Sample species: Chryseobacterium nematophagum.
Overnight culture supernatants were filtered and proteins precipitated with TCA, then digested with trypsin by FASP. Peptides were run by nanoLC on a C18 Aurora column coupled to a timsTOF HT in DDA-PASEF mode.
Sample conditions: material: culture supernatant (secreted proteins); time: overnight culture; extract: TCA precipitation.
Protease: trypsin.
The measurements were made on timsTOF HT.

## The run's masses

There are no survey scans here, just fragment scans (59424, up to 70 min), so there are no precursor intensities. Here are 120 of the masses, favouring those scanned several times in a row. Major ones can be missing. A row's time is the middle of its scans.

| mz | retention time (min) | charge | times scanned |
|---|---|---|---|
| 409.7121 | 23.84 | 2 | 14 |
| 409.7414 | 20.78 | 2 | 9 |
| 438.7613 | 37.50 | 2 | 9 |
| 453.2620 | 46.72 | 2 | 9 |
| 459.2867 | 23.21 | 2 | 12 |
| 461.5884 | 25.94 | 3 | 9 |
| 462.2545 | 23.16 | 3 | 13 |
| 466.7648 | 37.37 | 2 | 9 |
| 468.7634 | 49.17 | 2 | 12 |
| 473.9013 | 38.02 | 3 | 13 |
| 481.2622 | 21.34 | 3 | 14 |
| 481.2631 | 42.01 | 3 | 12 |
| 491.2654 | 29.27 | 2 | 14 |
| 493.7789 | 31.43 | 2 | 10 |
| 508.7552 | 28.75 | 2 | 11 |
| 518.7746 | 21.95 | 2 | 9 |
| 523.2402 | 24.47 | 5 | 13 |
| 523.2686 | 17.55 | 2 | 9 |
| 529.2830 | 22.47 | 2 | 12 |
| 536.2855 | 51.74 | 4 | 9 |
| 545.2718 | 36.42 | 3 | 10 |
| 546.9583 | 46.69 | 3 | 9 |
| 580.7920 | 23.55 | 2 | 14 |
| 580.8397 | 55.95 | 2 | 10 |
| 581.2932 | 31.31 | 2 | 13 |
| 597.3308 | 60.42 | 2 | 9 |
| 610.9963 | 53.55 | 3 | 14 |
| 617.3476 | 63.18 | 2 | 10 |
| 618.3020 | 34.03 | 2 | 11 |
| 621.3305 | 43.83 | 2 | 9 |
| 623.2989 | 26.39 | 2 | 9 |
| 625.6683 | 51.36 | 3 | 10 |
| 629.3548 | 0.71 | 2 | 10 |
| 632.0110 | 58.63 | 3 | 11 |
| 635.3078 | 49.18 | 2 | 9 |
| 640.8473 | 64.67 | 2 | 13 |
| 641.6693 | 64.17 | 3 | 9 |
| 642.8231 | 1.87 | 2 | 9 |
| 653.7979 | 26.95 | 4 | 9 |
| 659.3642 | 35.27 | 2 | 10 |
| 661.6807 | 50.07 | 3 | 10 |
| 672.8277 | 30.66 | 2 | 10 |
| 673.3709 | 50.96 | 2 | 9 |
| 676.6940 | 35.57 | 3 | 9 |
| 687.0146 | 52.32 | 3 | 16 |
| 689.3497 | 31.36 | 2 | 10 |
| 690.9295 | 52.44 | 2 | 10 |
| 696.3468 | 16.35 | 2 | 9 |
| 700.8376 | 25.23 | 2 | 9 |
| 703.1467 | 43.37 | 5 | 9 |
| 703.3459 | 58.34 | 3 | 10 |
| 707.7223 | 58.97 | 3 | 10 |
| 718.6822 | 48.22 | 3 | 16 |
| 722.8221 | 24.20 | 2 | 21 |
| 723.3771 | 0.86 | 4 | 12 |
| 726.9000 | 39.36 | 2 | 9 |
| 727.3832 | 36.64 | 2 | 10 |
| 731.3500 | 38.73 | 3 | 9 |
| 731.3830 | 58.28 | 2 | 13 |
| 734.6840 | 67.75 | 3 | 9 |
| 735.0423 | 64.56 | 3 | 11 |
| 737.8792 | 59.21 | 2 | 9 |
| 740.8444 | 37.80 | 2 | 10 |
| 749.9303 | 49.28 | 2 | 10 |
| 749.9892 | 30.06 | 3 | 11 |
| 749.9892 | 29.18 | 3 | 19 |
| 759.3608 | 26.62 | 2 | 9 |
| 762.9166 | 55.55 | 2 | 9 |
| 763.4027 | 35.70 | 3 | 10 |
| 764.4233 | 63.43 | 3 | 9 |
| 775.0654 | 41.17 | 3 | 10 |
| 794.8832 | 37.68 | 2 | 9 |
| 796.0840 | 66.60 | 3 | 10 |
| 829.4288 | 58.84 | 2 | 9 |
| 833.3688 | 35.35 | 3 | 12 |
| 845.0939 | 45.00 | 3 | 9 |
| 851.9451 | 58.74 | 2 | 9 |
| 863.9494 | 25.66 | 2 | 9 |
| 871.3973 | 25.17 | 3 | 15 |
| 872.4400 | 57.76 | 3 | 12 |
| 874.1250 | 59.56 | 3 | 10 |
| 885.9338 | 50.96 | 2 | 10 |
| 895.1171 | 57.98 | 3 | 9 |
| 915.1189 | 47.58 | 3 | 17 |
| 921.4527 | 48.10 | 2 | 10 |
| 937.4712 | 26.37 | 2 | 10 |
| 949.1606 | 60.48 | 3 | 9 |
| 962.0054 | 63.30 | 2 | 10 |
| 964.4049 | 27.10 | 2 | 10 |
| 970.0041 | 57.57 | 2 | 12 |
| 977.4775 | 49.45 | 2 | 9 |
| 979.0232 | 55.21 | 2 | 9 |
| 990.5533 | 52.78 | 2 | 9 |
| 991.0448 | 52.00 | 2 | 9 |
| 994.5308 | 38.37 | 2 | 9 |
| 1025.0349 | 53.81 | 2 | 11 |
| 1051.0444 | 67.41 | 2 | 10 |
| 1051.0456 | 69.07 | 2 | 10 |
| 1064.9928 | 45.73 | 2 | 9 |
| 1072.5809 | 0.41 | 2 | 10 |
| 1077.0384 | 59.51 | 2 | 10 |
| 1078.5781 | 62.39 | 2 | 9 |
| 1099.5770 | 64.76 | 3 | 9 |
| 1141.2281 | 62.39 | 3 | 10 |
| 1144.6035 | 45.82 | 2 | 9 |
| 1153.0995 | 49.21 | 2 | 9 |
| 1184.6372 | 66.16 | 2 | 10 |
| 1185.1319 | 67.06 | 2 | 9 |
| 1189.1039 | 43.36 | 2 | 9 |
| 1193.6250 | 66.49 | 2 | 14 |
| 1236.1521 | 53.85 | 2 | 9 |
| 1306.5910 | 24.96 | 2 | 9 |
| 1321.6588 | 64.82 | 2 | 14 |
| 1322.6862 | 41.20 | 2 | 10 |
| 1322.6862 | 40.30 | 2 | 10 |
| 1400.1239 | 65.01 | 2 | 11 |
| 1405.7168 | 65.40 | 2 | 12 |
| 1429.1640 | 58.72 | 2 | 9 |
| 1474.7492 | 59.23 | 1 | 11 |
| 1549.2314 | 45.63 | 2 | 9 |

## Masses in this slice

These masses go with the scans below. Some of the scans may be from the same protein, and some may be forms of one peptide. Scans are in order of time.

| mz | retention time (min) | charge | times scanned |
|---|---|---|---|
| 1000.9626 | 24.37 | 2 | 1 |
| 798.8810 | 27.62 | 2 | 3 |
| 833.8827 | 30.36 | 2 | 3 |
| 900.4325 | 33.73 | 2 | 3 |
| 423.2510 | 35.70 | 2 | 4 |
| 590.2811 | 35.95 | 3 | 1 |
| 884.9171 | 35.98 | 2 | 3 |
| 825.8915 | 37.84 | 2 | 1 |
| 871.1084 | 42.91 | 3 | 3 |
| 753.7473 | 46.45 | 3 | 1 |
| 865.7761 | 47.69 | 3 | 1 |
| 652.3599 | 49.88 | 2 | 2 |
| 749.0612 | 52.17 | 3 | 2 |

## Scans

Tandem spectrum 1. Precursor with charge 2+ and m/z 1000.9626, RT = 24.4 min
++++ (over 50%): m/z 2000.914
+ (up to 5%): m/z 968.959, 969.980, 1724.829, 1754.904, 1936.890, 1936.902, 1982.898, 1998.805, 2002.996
Fragment annotation: 1724.829 y15, 968.959 p-CH4SO++, 2000.914 p
Possible peptides:
1. M(+15.99)EKEYQNEEVSTVDGVK: 0.60

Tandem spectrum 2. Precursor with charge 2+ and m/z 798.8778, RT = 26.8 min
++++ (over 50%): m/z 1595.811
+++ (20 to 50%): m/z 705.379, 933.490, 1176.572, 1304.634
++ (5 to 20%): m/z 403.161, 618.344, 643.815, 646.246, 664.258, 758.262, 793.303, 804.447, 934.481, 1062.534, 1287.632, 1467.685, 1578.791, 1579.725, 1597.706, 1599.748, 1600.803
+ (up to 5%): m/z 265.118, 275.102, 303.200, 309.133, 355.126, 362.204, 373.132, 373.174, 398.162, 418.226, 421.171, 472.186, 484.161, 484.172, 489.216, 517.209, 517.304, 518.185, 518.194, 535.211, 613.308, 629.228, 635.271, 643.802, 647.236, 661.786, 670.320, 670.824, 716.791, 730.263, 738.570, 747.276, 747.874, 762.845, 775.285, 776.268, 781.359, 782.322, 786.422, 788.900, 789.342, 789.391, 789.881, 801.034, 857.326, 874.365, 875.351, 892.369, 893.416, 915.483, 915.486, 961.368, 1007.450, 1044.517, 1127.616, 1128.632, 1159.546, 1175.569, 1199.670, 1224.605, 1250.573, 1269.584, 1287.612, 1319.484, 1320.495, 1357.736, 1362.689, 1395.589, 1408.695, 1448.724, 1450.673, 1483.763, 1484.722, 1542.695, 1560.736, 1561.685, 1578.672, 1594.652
Fragment annotation: 303.200 y3 +GVK, 418.226 y4 +D, 517.304 y5 +V, 618.344 y6 +T, 705.379 y7 +S, 804.447 y8 +V, 933.490 y9 +E, 1062.534 y10 +E, 1176.572 y11 +N, 1304.634 y12 +Q, 1467.685 y13 +Y, 421.171 b3 +EYQ, 535.211 b4 +N, 664.258 b5 +E, 793.303 b6 +E, 892.369 b7 +V, 915.483 y9-H2O, 1044.517 y10-H2O, 1159.546 y11-NH3, 1287.612 y12-NH3, 643.815 y12-H2O++, 1450.673 y13-NH3, 275.102 b2-H2O, 403.161 b3-H2O, 517.209 b4-H2O, 518.185 b4-NH3, 646.246 b5-H2O, 647.236 b5-NH3, 775.285 b6-H2O, 776.268 b6-NH3, 874.365 b7-H2O, 875.351 b7-NH3, 265.118 a2, 789.881 p-H2O++, 373.174 int(TVDG)
Possible peptides:
1. EYQNEEVSTVDGVK: 0.99

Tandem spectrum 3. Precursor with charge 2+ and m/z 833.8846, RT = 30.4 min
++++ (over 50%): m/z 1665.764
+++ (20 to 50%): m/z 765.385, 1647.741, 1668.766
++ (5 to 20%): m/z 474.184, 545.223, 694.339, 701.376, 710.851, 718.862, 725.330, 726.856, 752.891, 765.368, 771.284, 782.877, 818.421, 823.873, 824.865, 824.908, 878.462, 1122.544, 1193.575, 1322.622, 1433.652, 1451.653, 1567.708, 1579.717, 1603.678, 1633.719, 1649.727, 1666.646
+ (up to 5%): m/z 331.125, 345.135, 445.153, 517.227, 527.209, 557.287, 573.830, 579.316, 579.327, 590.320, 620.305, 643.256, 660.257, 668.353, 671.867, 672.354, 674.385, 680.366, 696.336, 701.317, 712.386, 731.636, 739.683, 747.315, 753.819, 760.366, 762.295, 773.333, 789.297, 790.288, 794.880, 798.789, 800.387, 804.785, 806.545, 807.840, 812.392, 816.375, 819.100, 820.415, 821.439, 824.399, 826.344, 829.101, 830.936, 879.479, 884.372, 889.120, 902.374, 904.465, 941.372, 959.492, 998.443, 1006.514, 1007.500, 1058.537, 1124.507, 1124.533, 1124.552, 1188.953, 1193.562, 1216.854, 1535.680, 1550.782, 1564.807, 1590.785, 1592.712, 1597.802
Fragment annotation: 579.316 y5, 694.339 y6 +D, 765.385 y7 +A, 878.462 y8 +L, 1007.500 y9 +E, 1122.544 y10 +D, 1193.575 y11 +A, 1322.622 y12 +E, 1451.653 y13 +E, 1579.717 y14 +Q, 345.135 b3 +SQE, 474.184 b4 +E, 545.223 b5 +A, 660.257 b6 +D, 789.297 b7 +E, 902.374 b8 +L, 1058.537 y10-CH4SO, 1433.652 y13-H2O, 527.209 b5-H2O, 771.284 b7-H2O, 884.372 b8-H2O, 517.227 a5, 824.865 p-H2O++
Possible peptides:
1. SQEEADELADTM(+15.99)IAK: 0.99

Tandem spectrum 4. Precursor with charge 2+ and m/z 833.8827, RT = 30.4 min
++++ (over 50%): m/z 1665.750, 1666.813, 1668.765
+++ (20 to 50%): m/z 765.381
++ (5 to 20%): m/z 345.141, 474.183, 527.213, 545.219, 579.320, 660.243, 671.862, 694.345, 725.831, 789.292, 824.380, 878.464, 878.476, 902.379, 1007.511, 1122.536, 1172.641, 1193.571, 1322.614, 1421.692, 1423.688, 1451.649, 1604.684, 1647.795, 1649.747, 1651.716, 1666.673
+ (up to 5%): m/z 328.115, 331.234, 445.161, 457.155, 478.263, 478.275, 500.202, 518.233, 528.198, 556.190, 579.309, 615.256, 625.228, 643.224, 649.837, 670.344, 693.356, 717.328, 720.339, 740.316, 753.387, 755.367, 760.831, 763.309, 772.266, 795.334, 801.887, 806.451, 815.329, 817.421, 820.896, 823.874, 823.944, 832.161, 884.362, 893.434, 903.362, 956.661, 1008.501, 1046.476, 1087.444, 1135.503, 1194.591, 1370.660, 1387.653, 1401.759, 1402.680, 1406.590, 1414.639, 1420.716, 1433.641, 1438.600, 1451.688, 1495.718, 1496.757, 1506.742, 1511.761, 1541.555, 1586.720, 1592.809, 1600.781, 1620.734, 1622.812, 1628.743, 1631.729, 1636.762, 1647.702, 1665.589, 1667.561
The same precursor as scan 3 and at about the same time. Recurring here: that scan's y6, y7, y8, y9, y10, y11, y12 and y13.
Fragment annotation: 331.234 y3 +IAK, 579.320 y5 +TM(+15.99), 694.345 y6 +D, 765.381 y7 +A, 878.464 y8 +L, 1007.511 y9 +E, 1122.536 y10 +D, 1193.571 y11 +A, 1322.614 y12 +E, 1451.649 y13 +E, 345.141 b3 +SQE, 474.183 b4 +E, 545.219 b5 +A, 660.243 b6 +D, 789.292 b7 +E, 902.379 b8 +L, 1387.653 y13-CH4SO, 1433.641 y13-H2O, 717.328 y13-H2O++, 328.115 b3-NH3, 457.155 b4-NH3, 527.213 b5-H2O, 528.198 b5-NH3, 643.224 b6-NH3, 772.266 b7-NH3, 884.362 b8-H2O
Possible peptides:
1. SQEEADELADTM(+15.99)IAK: 0.99

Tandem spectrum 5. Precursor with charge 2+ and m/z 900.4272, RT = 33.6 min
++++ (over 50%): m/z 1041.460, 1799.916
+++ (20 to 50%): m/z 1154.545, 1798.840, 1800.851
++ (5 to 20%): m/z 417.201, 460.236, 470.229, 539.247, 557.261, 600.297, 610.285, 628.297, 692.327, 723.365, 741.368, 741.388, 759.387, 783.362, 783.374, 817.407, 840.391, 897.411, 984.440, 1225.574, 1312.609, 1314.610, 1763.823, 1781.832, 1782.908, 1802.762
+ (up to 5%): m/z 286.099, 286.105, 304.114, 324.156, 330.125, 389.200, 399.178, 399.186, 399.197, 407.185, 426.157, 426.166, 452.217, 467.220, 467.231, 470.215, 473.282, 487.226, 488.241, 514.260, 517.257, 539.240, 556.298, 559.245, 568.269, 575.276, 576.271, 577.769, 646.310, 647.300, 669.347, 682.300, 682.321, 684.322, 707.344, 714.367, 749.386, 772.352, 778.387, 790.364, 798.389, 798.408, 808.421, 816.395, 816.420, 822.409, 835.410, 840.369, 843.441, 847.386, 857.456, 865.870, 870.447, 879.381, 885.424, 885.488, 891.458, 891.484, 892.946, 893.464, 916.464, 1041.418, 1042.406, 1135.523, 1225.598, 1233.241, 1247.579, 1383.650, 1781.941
Fragment annotation: 467.220 y3 +YER, 568.269 y4 +T, 682.321 y5 +N, 783.362 y6 +T, 840.391 y7 +G, 897.411 y8 +G, 984.440 y9 +S, 1041.460 y10 +G, 1154.545 y11 +L, 577.769 y11++, 1225.574 y12 +A, 1312.609 y13 +S, 1383.650 y14 +A, 692.327 y14++, 304.114 b3 +ESS, 417.201 b4 +L, 488.241 b5 +A, 575.276 b6 +S, 646.310 b7 +A, 759.387 b8 +L, 816.420 b9 +G, 879.381 y8-H2O, 783.374 y16-H2O++, 286.105 b3-H2O, 399.186 b4-H2O, 470.229 b5-H2O, 557.261 b6-H2O, 628.297 b7-H2O, 741.368 b8-H2O, 798.408 b9-H2O, 885.424 b10-H2O, 389.200 a4
Possible peptides:
1. ESSLASALGSGGTNTYER: 0.99

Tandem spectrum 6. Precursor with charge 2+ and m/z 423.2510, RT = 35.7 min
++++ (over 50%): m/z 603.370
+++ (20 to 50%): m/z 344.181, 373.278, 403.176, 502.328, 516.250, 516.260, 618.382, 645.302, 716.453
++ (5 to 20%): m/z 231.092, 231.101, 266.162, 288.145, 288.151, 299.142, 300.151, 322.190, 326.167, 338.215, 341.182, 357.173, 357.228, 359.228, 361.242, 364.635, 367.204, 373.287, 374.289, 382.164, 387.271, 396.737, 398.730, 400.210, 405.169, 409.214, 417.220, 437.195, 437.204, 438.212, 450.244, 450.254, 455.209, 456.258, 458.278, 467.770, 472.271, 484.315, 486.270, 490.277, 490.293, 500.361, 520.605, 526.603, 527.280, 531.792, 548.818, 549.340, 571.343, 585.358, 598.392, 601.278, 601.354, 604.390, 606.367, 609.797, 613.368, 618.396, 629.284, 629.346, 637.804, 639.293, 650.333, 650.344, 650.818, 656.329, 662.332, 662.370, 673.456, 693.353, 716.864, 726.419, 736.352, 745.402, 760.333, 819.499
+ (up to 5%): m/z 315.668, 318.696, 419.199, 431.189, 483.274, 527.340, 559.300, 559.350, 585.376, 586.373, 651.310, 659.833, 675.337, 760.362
Fragment annotation: 373.278 y3 +LLK, 603.370 y5 +TE, 716.453 y6 +L, 344.181 b3 +ELT, 484.315 y4-H2O, 585.358 y5-H2O, 326.167 b3-H2O, 455.209 b4-H2O
Possible peptides:
1. ELTELLK: 0.95

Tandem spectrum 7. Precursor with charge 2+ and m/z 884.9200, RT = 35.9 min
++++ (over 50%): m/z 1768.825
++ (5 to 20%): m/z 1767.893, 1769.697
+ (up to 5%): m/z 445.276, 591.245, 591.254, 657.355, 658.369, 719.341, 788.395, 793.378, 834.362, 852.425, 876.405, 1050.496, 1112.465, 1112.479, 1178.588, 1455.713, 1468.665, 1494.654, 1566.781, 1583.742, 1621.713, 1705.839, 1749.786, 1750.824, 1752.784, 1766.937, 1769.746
Fragment annotation: 445.276 y4, 657.355 y6 +PD, 788.395 y7 +M, 1050.496 y9 +DF, 1178.588 y10 +K, 1455.713 y12 +NY, 591.245 b5, 719.341 b6 +K, 834.362 b7 +D, 1112.479 b9 +FM, 1494.654 b13, 876.405 p-NH3++, 1768.825 p
Possible peptides:
1. SPENYKDFMPDGLQK: 0.90

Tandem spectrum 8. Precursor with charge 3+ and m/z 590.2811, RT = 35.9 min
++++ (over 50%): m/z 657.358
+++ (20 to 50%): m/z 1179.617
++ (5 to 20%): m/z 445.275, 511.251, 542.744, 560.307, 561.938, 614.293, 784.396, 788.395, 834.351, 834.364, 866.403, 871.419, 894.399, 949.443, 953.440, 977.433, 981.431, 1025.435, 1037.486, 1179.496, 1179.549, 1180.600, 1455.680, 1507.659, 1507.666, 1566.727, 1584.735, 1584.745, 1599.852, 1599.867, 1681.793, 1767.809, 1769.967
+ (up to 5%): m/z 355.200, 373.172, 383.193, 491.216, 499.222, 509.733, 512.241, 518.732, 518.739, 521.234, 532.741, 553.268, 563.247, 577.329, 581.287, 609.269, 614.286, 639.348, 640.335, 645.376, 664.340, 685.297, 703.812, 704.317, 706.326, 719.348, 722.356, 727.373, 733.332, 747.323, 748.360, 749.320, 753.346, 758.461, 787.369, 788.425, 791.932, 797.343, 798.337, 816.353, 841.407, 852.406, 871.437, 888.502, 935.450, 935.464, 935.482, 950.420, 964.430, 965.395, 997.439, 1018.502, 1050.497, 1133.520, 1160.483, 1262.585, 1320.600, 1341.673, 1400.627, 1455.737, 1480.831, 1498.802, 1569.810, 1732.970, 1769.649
The same neutral mass as scan 7, at another charge and at about the same time. Shared peaks include that scan's b6, b7, y4, y6, y7 and y9.
Fragment annotation: 445.275 y4, 560.307 y5 +D, 657.358 y6 +P, 788.395 y7 +M, 935.464 y8 +F, 1050.497 y9 +D, 1341.673 y11 +YK, 1455.680 y12 +N, 1584.735 y13 +E, 1681.793 y14 +P, 841.407 y14++, 719.348 b6, 834.364 b7 +D, 981.431 b8 +F, 491.216 b8++, 639.348 y6-H2O, 640.335 y6-NH3, 581.287 y10-NH3++, 1566.727 y13-H2O, 816.353 b7-H2O, 953.440 a8, 383.193 int(PDGL), 511.251 int(PDGLQ), 521.234 int(NYKD)
Possible peptides:
1. SPENYKDFMPDGLQK: 0.99

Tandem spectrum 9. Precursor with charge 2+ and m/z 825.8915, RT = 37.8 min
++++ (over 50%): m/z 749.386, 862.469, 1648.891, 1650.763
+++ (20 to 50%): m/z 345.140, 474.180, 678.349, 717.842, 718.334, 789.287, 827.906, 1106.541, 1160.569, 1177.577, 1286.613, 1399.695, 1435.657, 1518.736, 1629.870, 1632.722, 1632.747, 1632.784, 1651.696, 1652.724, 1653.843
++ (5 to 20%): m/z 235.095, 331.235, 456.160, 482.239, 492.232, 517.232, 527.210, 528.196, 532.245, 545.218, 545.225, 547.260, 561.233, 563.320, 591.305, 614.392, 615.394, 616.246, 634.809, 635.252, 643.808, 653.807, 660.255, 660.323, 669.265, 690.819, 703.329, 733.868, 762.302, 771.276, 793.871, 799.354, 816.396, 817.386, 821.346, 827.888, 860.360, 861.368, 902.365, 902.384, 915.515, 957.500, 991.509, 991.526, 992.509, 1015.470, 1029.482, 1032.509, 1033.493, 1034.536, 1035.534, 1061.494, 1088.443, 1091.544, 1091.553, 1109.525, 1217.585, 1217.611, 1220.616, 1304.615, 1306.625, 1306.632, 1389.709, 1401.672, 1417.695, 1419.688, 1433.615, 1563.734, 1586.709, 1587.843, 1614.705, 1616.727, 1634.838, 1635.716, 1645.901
Against scan 4, this peptide measures about 15.98 Da lighter. Shared peaks include that scan's b3, b4, b5, b6, b7, b8 and y3. Moved by the same mass: scan 4's y6 to 678.349, y7 to 749.386, y8 to 862.469, y9 to 991.509, y10 to 1106.541.
Fragment annotation: 331.235 y3 +IAK, 563.320 y5 +TM, 678.349 y6 +D, 749.386 y7 +A, 862.469 y8 +L, 991.509 y9 +E, 1106.541 y10 +D, 1177.577 y11 +A, 1306.625 y12 +E, 653.807 y12++, 1435.657 y13 +E, 718.334 y13++, 1563.734 y14 +Q, 345.140 b3 +SQE, 474.180 b4 +E, 545.218 b5 +A, 660.255 b6 +D, 789.287 b7 +E, 902.365 b8 +L, 1088.443 b10 +AD, 1433.615 b13 +TMI, 1160.569 y11-NH3, 527.210 b5-H2O, 528.196 b5-NH3, 771.276 b7-H2O, 992.509 y9 iso1
Possible peptides:
1. SQEEADELADTMIAK: 0.90

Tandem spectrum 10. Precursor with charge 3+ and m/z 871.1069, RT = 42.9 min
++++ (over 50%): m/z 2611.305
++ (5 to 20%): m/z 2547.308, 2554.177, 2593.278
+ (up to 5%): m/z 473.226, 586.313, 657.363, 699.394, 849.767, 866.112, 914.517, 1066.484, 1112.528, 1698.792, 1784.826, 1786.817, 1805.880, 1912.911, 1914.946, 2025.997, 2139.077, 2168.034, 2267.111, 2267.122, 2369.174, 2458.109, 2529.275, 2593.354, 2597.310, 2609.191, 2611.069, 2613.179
Fragment annotation: 657.363 y6, 1066.484 y9 +DFM(+15.99), 1784.826 y15, 1912.911 y16 +K, 2025.997 y17 +L, 2139.077 y18 +L, 2369.174 y20 +TE, 473.226 b4, 586.313 b5 +L, 699.394 b6 +L, 914.517 b8 +KS, 1112.528 b19++, 849.767 p-CH4SO+++, 2611.305 p
Possible peptides:
1. ELTELLKSPENYKDFM(+15.99)PDGLQK: 0.90

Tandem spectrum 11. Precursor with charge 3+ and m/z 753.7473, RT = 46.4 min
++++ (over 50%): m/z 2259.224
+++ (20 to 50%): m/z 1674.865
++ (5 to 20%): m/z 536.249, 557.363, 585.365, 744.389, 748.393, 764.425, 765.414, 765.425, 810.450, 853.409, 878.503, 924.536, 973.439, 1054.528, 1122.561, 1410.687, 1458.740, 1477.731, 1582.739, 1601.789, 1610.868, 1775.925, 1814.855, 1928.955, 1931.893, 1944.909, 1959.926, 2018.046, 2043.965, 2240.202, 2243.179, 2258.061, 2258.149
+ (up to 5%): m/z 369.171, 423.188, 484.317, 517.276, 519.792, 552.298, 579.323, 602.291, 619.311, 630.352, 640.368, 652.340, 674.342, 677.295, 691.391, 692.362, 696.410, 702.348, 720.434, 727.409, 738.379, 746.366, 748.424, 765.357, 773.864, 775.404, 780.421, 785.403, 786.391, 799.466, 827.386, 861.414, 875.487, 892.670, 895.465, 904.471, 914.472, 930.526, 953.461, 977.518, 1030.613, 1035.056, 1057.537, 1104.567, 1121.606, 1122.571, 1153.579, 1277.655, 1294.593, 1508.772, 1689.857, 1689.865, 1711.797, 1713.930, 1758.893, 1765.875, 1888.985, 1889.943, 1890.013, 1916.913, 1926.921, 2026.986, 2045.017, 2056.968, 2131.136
Fragment annotation: 423.188 y3 +M(+15.99)EK, 652.340 y5 +TK, 765.414 y6 +L, 878.503 y7 +I, 1122.571 y9 +DE, 1674.865 y14, 1775.925 y15 +T, 1888.985 y16 +L, 2018.046 y17 +E, 2131.136 y18 +I, 484.317 b4, 585.365 b5 +T, 924.536 b8 +PEI, 519.792 b9++ +N, 748.393 y6-NH3, 1104.567 y9-H2O, 1610.868 y14-CH4SO, 1758.893 y15-NH3, 1057.537 y18-NH3++, 557.363 a5, 2259.224 p
Possible peptides:
1. KIELTPEINVDEILTKM(+15.99)EK: 0.99

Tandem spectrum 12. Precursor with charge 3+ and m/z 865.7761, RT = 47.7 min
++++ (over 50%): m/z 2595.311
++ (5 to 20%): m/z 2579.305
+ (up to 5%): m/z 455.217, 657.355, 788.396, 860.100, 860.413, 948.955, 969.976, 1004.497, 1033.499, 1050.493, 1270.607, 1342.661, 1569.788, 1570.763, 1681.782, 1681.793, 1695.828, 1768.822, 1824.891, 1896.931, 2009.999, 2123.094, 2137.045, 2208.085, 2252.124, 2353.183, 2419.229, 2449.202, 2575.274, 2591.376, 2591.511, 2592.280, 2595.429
Relative to scan 10, this peptide measures about 15.99 Da lighter. Shared peaks include that scan's y6. Shifted by that mass: scan 10's y9 to 1050.493, y15 to 1768.822, y16 to 1896.931, y17 to 2009.999, y18 to 2123.094.
Fragment annotation: 657.355 y6, 788.396 y7 +M, 1050.493 y9 +DF, 1681.793 y14, 1768.822 y15 +S, 1896.931 y16 +K, 948.955 y16++, 2009.999 y17 +L, 2123.094 y18 +L, 2252.124 y19 +E, 2353.183 y20 +T, 969.976 b16++, 2208.085 b19 +PDG, 2449.202 b21 +LQ, 455.217 b4-H2O, 860.100 p-NH3+++, 2595.311 p
Possible peptides:
1. ELTELLKSPENYKDFMPDGLQK: 0.99

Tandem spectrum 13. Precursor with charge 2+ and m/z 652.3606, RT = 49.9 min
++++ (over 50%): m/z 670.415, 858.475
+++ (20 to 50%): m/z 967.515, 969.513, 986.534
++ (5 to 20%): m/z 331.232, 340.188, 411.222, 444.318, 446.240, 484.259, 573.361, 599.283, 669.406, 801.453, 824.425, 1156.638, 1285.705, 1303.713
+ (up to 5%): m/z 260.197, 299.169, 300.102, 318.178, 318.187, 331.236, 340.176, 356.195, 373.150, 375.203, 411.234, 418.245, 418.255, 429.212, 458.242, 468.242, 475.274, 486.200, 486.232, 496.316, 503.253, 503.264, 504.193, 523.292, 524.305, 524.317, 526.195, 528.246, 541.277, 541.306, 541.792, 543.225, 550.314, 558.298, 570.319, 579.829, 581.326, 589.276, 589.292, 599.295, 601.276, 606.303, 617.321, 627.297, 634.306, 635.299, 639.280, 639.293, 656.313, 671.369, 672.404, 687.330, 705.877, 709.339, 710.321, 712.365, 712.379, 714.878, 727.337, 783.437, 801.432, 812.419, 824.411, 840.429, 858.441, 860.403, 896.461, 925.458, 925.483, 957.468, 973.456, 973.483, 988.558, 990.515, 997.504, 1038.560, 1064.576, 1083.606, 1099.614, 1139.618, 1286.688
Fragment annotation: 260.197 y2 +LK, 331.232 y3 +A, 444.318 y4 +I, 573.361 y5 +E, 670.415 y6 +P, 801.453 y7 +M, 858.475 y8 +G, 986.534 y9 +Q, 1099.614 y10 +L, 550.314 y10++, 1156.638 y11 +G, 318.178 b3 +FGL, 446.240 b4 +Q, 503.264 b5 +G, 634.306 b6 +M, 860.403 b8 +PE, 973.483 b9 +I, 783.437 y7-H2O, 969.513 y9-NH3, 541.306 y10-H2O++, 541.792 y10-NH3++, 1139.618 y11-NH3, 429.212 b4-NH3, 486.232 b5-NH3, 418.245 a4, 606.303 a6, 1303.713 p, 299.169 int(GLQ), 340.188 int(PEI), 356.195 int(GLQG), 411.222 int(PEIA), 524.305 int(PEIAL)
Possible peptides:
1. FGLQGMPEIALK: 0.99

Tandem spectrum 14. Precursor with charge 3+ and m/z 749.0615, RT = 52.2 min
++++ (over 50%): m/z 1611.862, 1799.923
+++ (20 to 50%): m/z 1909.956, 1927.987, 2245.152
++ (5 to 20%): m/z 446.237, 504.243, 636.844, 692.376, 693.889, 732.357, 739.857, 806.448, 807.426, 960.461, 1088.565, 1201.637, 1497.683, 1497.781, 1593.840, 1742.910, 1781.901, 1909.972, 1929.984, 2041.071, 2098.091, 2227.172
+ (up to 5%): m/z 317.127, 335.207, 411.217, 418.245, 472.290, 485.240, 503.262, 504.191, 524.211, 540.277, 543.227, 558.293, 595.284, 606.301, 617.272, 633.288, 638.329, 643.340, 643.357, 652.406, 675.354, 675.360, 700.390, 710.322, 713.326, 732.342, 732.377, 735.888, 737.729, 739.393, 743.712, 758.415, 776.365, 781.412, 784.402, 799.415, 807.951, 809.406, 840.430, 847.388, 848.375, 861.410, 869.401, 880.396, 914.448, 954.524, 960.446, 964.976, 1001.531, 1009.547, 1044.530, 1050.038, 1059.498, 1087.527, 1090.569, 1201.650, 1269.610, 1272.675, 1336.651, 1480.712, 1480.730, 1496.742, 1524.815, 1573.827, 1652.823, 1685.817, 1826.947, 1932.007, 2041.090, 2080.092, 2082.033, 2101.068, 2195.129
Compared with scan 13, this peptide measures about 941.46 Da heavier. The peaks in common include scan 13's b4 and b5. Moved by the same mass: scan 13's y2 to 1201.637 (y10 here), y3 to 1272.675 (y11 here), y6 to 1611.862 (y14 here), y7 to 1742.910 (y15 here), y8 to 1799.923 (y16 here).
Fragment annotation: 504.243 y4, 732.357 y6 +EV, 847.388 y7 +D, 960.461 y8 +I, 1088.565 y9 +K, 1201.637 y10 +L, 1272.675 y11 +A, 636.844 y11++, 1611.862 y14 +PEI, 806.448 y14++, 1742.910 y15 +M, 1799.923 y16 +G, 1927.987 y17 +Q, 2041.071 y18 +L, 2098.091 y19 +G, 446.237 b4, 503.262 b5 +G, 1044.530 b10, 643.357 b12++ +LK, 1050.038 b19++, 1497.781 y13-NH3, 1593.840 y14-H2O, 1781.901 y16-H2O, 1909.972 y17-H2O, 2080.092 y19-H2O, 617.272 b6-NH3, 2082.033 b19-NH3, 418.245 a4, 2245.152 p, 317.127 int(QGM), 652.406 int(PEIALK)
Possible peptides:
1. FGLQGMPEIALKIDEVNDQK: 0.99

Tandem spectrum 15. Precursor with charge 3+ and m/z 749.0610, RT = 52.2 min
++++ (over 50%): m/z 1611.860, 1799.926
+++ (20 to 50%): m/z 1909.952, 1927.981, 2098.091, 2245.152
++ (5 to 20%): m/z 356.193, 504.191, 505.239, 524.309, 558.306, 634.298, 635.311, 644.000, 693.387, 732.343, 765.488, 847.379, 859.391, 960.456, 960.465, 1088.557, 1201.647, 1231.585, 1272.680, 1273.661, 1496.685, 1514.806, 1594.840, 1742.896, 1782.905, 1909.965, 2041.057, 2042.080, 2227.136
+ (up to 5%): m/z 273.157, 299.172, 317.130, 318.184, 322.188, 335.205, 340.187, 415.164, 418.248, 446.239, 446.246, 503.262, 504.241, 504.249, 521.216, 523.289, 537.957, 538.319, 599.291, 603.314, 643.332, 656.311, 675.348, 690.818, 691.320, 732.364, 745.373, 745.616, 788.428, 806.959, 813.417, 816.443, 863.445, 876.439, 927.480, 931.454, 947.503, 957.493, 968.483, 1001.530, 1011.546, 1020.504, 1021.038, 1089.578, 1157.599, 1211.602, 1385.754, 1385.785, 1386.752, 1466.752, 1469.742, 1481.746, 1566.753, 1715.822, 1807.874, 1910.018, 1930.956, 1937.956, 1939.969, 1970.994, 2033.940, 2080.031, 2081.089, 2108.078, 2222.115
The same precursor as scan 14 and at about the same time. The peaks in common include scan 14's y10, y11, y14, y15, y16, y17, y18 and y19.
Fragment annotation: 504.241 y4, 603.314 y5 +V, 732.343 y6 +E, 847.379 y7 +D, 960.465 y8 +I, 1088.557 y9 +K, 1201.647 y10 +L, 1272.680 y11 +A, 1385.754 y12 +I, 693.387 y12++, 1514.806 y13 +E, 1611.860 y14 +P, 1742.896 y15 +M, 1799.926 y16 +G, 1927.981 y17 +Q, 643.332 y17+++, 2041.057 y18 +L, 1021.038 y18++, 2098.091 y19 +G, 318.184 b3 +FGL, 446.239 b4 +Q, 503.262 b5 +G, 634.298 b6 +M, 1157.599 b11, 1970.994 b18, 1594.840 y14-NH3, 863.445 y15-NH3++, 1782.905 y16-NH3, 1909.965 y17-H2O, 813.417 b15-NH3++, 418.248 a4, 2245.152 p, 299.172 int(GLQ), 317.130 int(QGM), 340.187 int(PEI), 356.193 int(GLQG), 415.164 int(GMPE), 524.309 int(PEIAL), 1386.752 y12 iso1
Possible peptides:
1. FGLQGMPEIALKIDEVNDQK: 0.99

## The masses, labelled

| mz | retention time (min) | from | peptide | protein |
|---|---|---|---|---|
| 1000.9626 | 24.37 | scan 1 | M(+15.99)EKEYQNEEVSTVDGVK (uncertain) | glmM, if the peptide is right |
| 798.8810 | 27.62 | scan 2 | EYQNEEVSTVDGVK | glmM |
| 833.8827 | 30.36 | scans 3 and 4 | SQEEADELADTM(+15.99)IAK | glmM |
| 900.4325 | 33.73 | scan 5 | ESSLASALGSGGTNTYER | T9SS C-terminal target domain-containing protein (A0A3M7LGH3) |
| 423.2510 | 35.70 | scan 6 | ELTELLK | SRPBCC family protein (A0A3M7TEG5) |
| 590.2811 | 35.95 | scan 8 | SPENYKDFMPDGLQK | SRPBCC family protein (A0A3M7TEG5) |
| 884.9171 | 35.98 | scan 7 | SPENYKDFMPDGLQK | SRPBCC family protein (A0A3M7TEG5) |
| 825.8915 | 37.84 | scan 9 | SQEEADELADTMIAK | glmM |
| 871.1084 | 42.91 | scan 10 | ELTELLKSPENYKDFM(+15.99)PDGLQK | SRPBCC family protein (A0A3M7TEG5) |
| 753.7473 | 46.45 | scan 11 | KIELTPEINVDEILTKM(+15.99)EK | glmM |
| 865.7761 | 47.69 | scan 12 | ELTELLKSPENYKDFMPDGLQK | SRPBCC family protein (A0A3M7TEG5) |
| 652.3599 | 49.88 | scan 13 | FGLQGMPEIALK | SRPBCC family protein (A0A3M7TEG5) |
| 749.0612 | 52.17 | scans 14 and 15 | FGLQGMPEIALKIDEVNDQK | SRPBCC family protein (A0A3M7TEG5) |

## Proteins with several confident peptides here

- Scans 2, 3, 4, 9 and 11: 3 peptides of Phosphoglucosamine mutase (glmM, A0A3M7LF06). These scans cover residues 382-414 and 441-455 of its 460 residues. Scan 1 may belong here too.
- Scans 6, 7, 8, 10, 12, 13, 14 and 15: 5 peptides of SRPBCC family protein (D1631_08195, A0A3M7TEG5). These scans cover residues 16-37 and 47-66 of its 129 residues.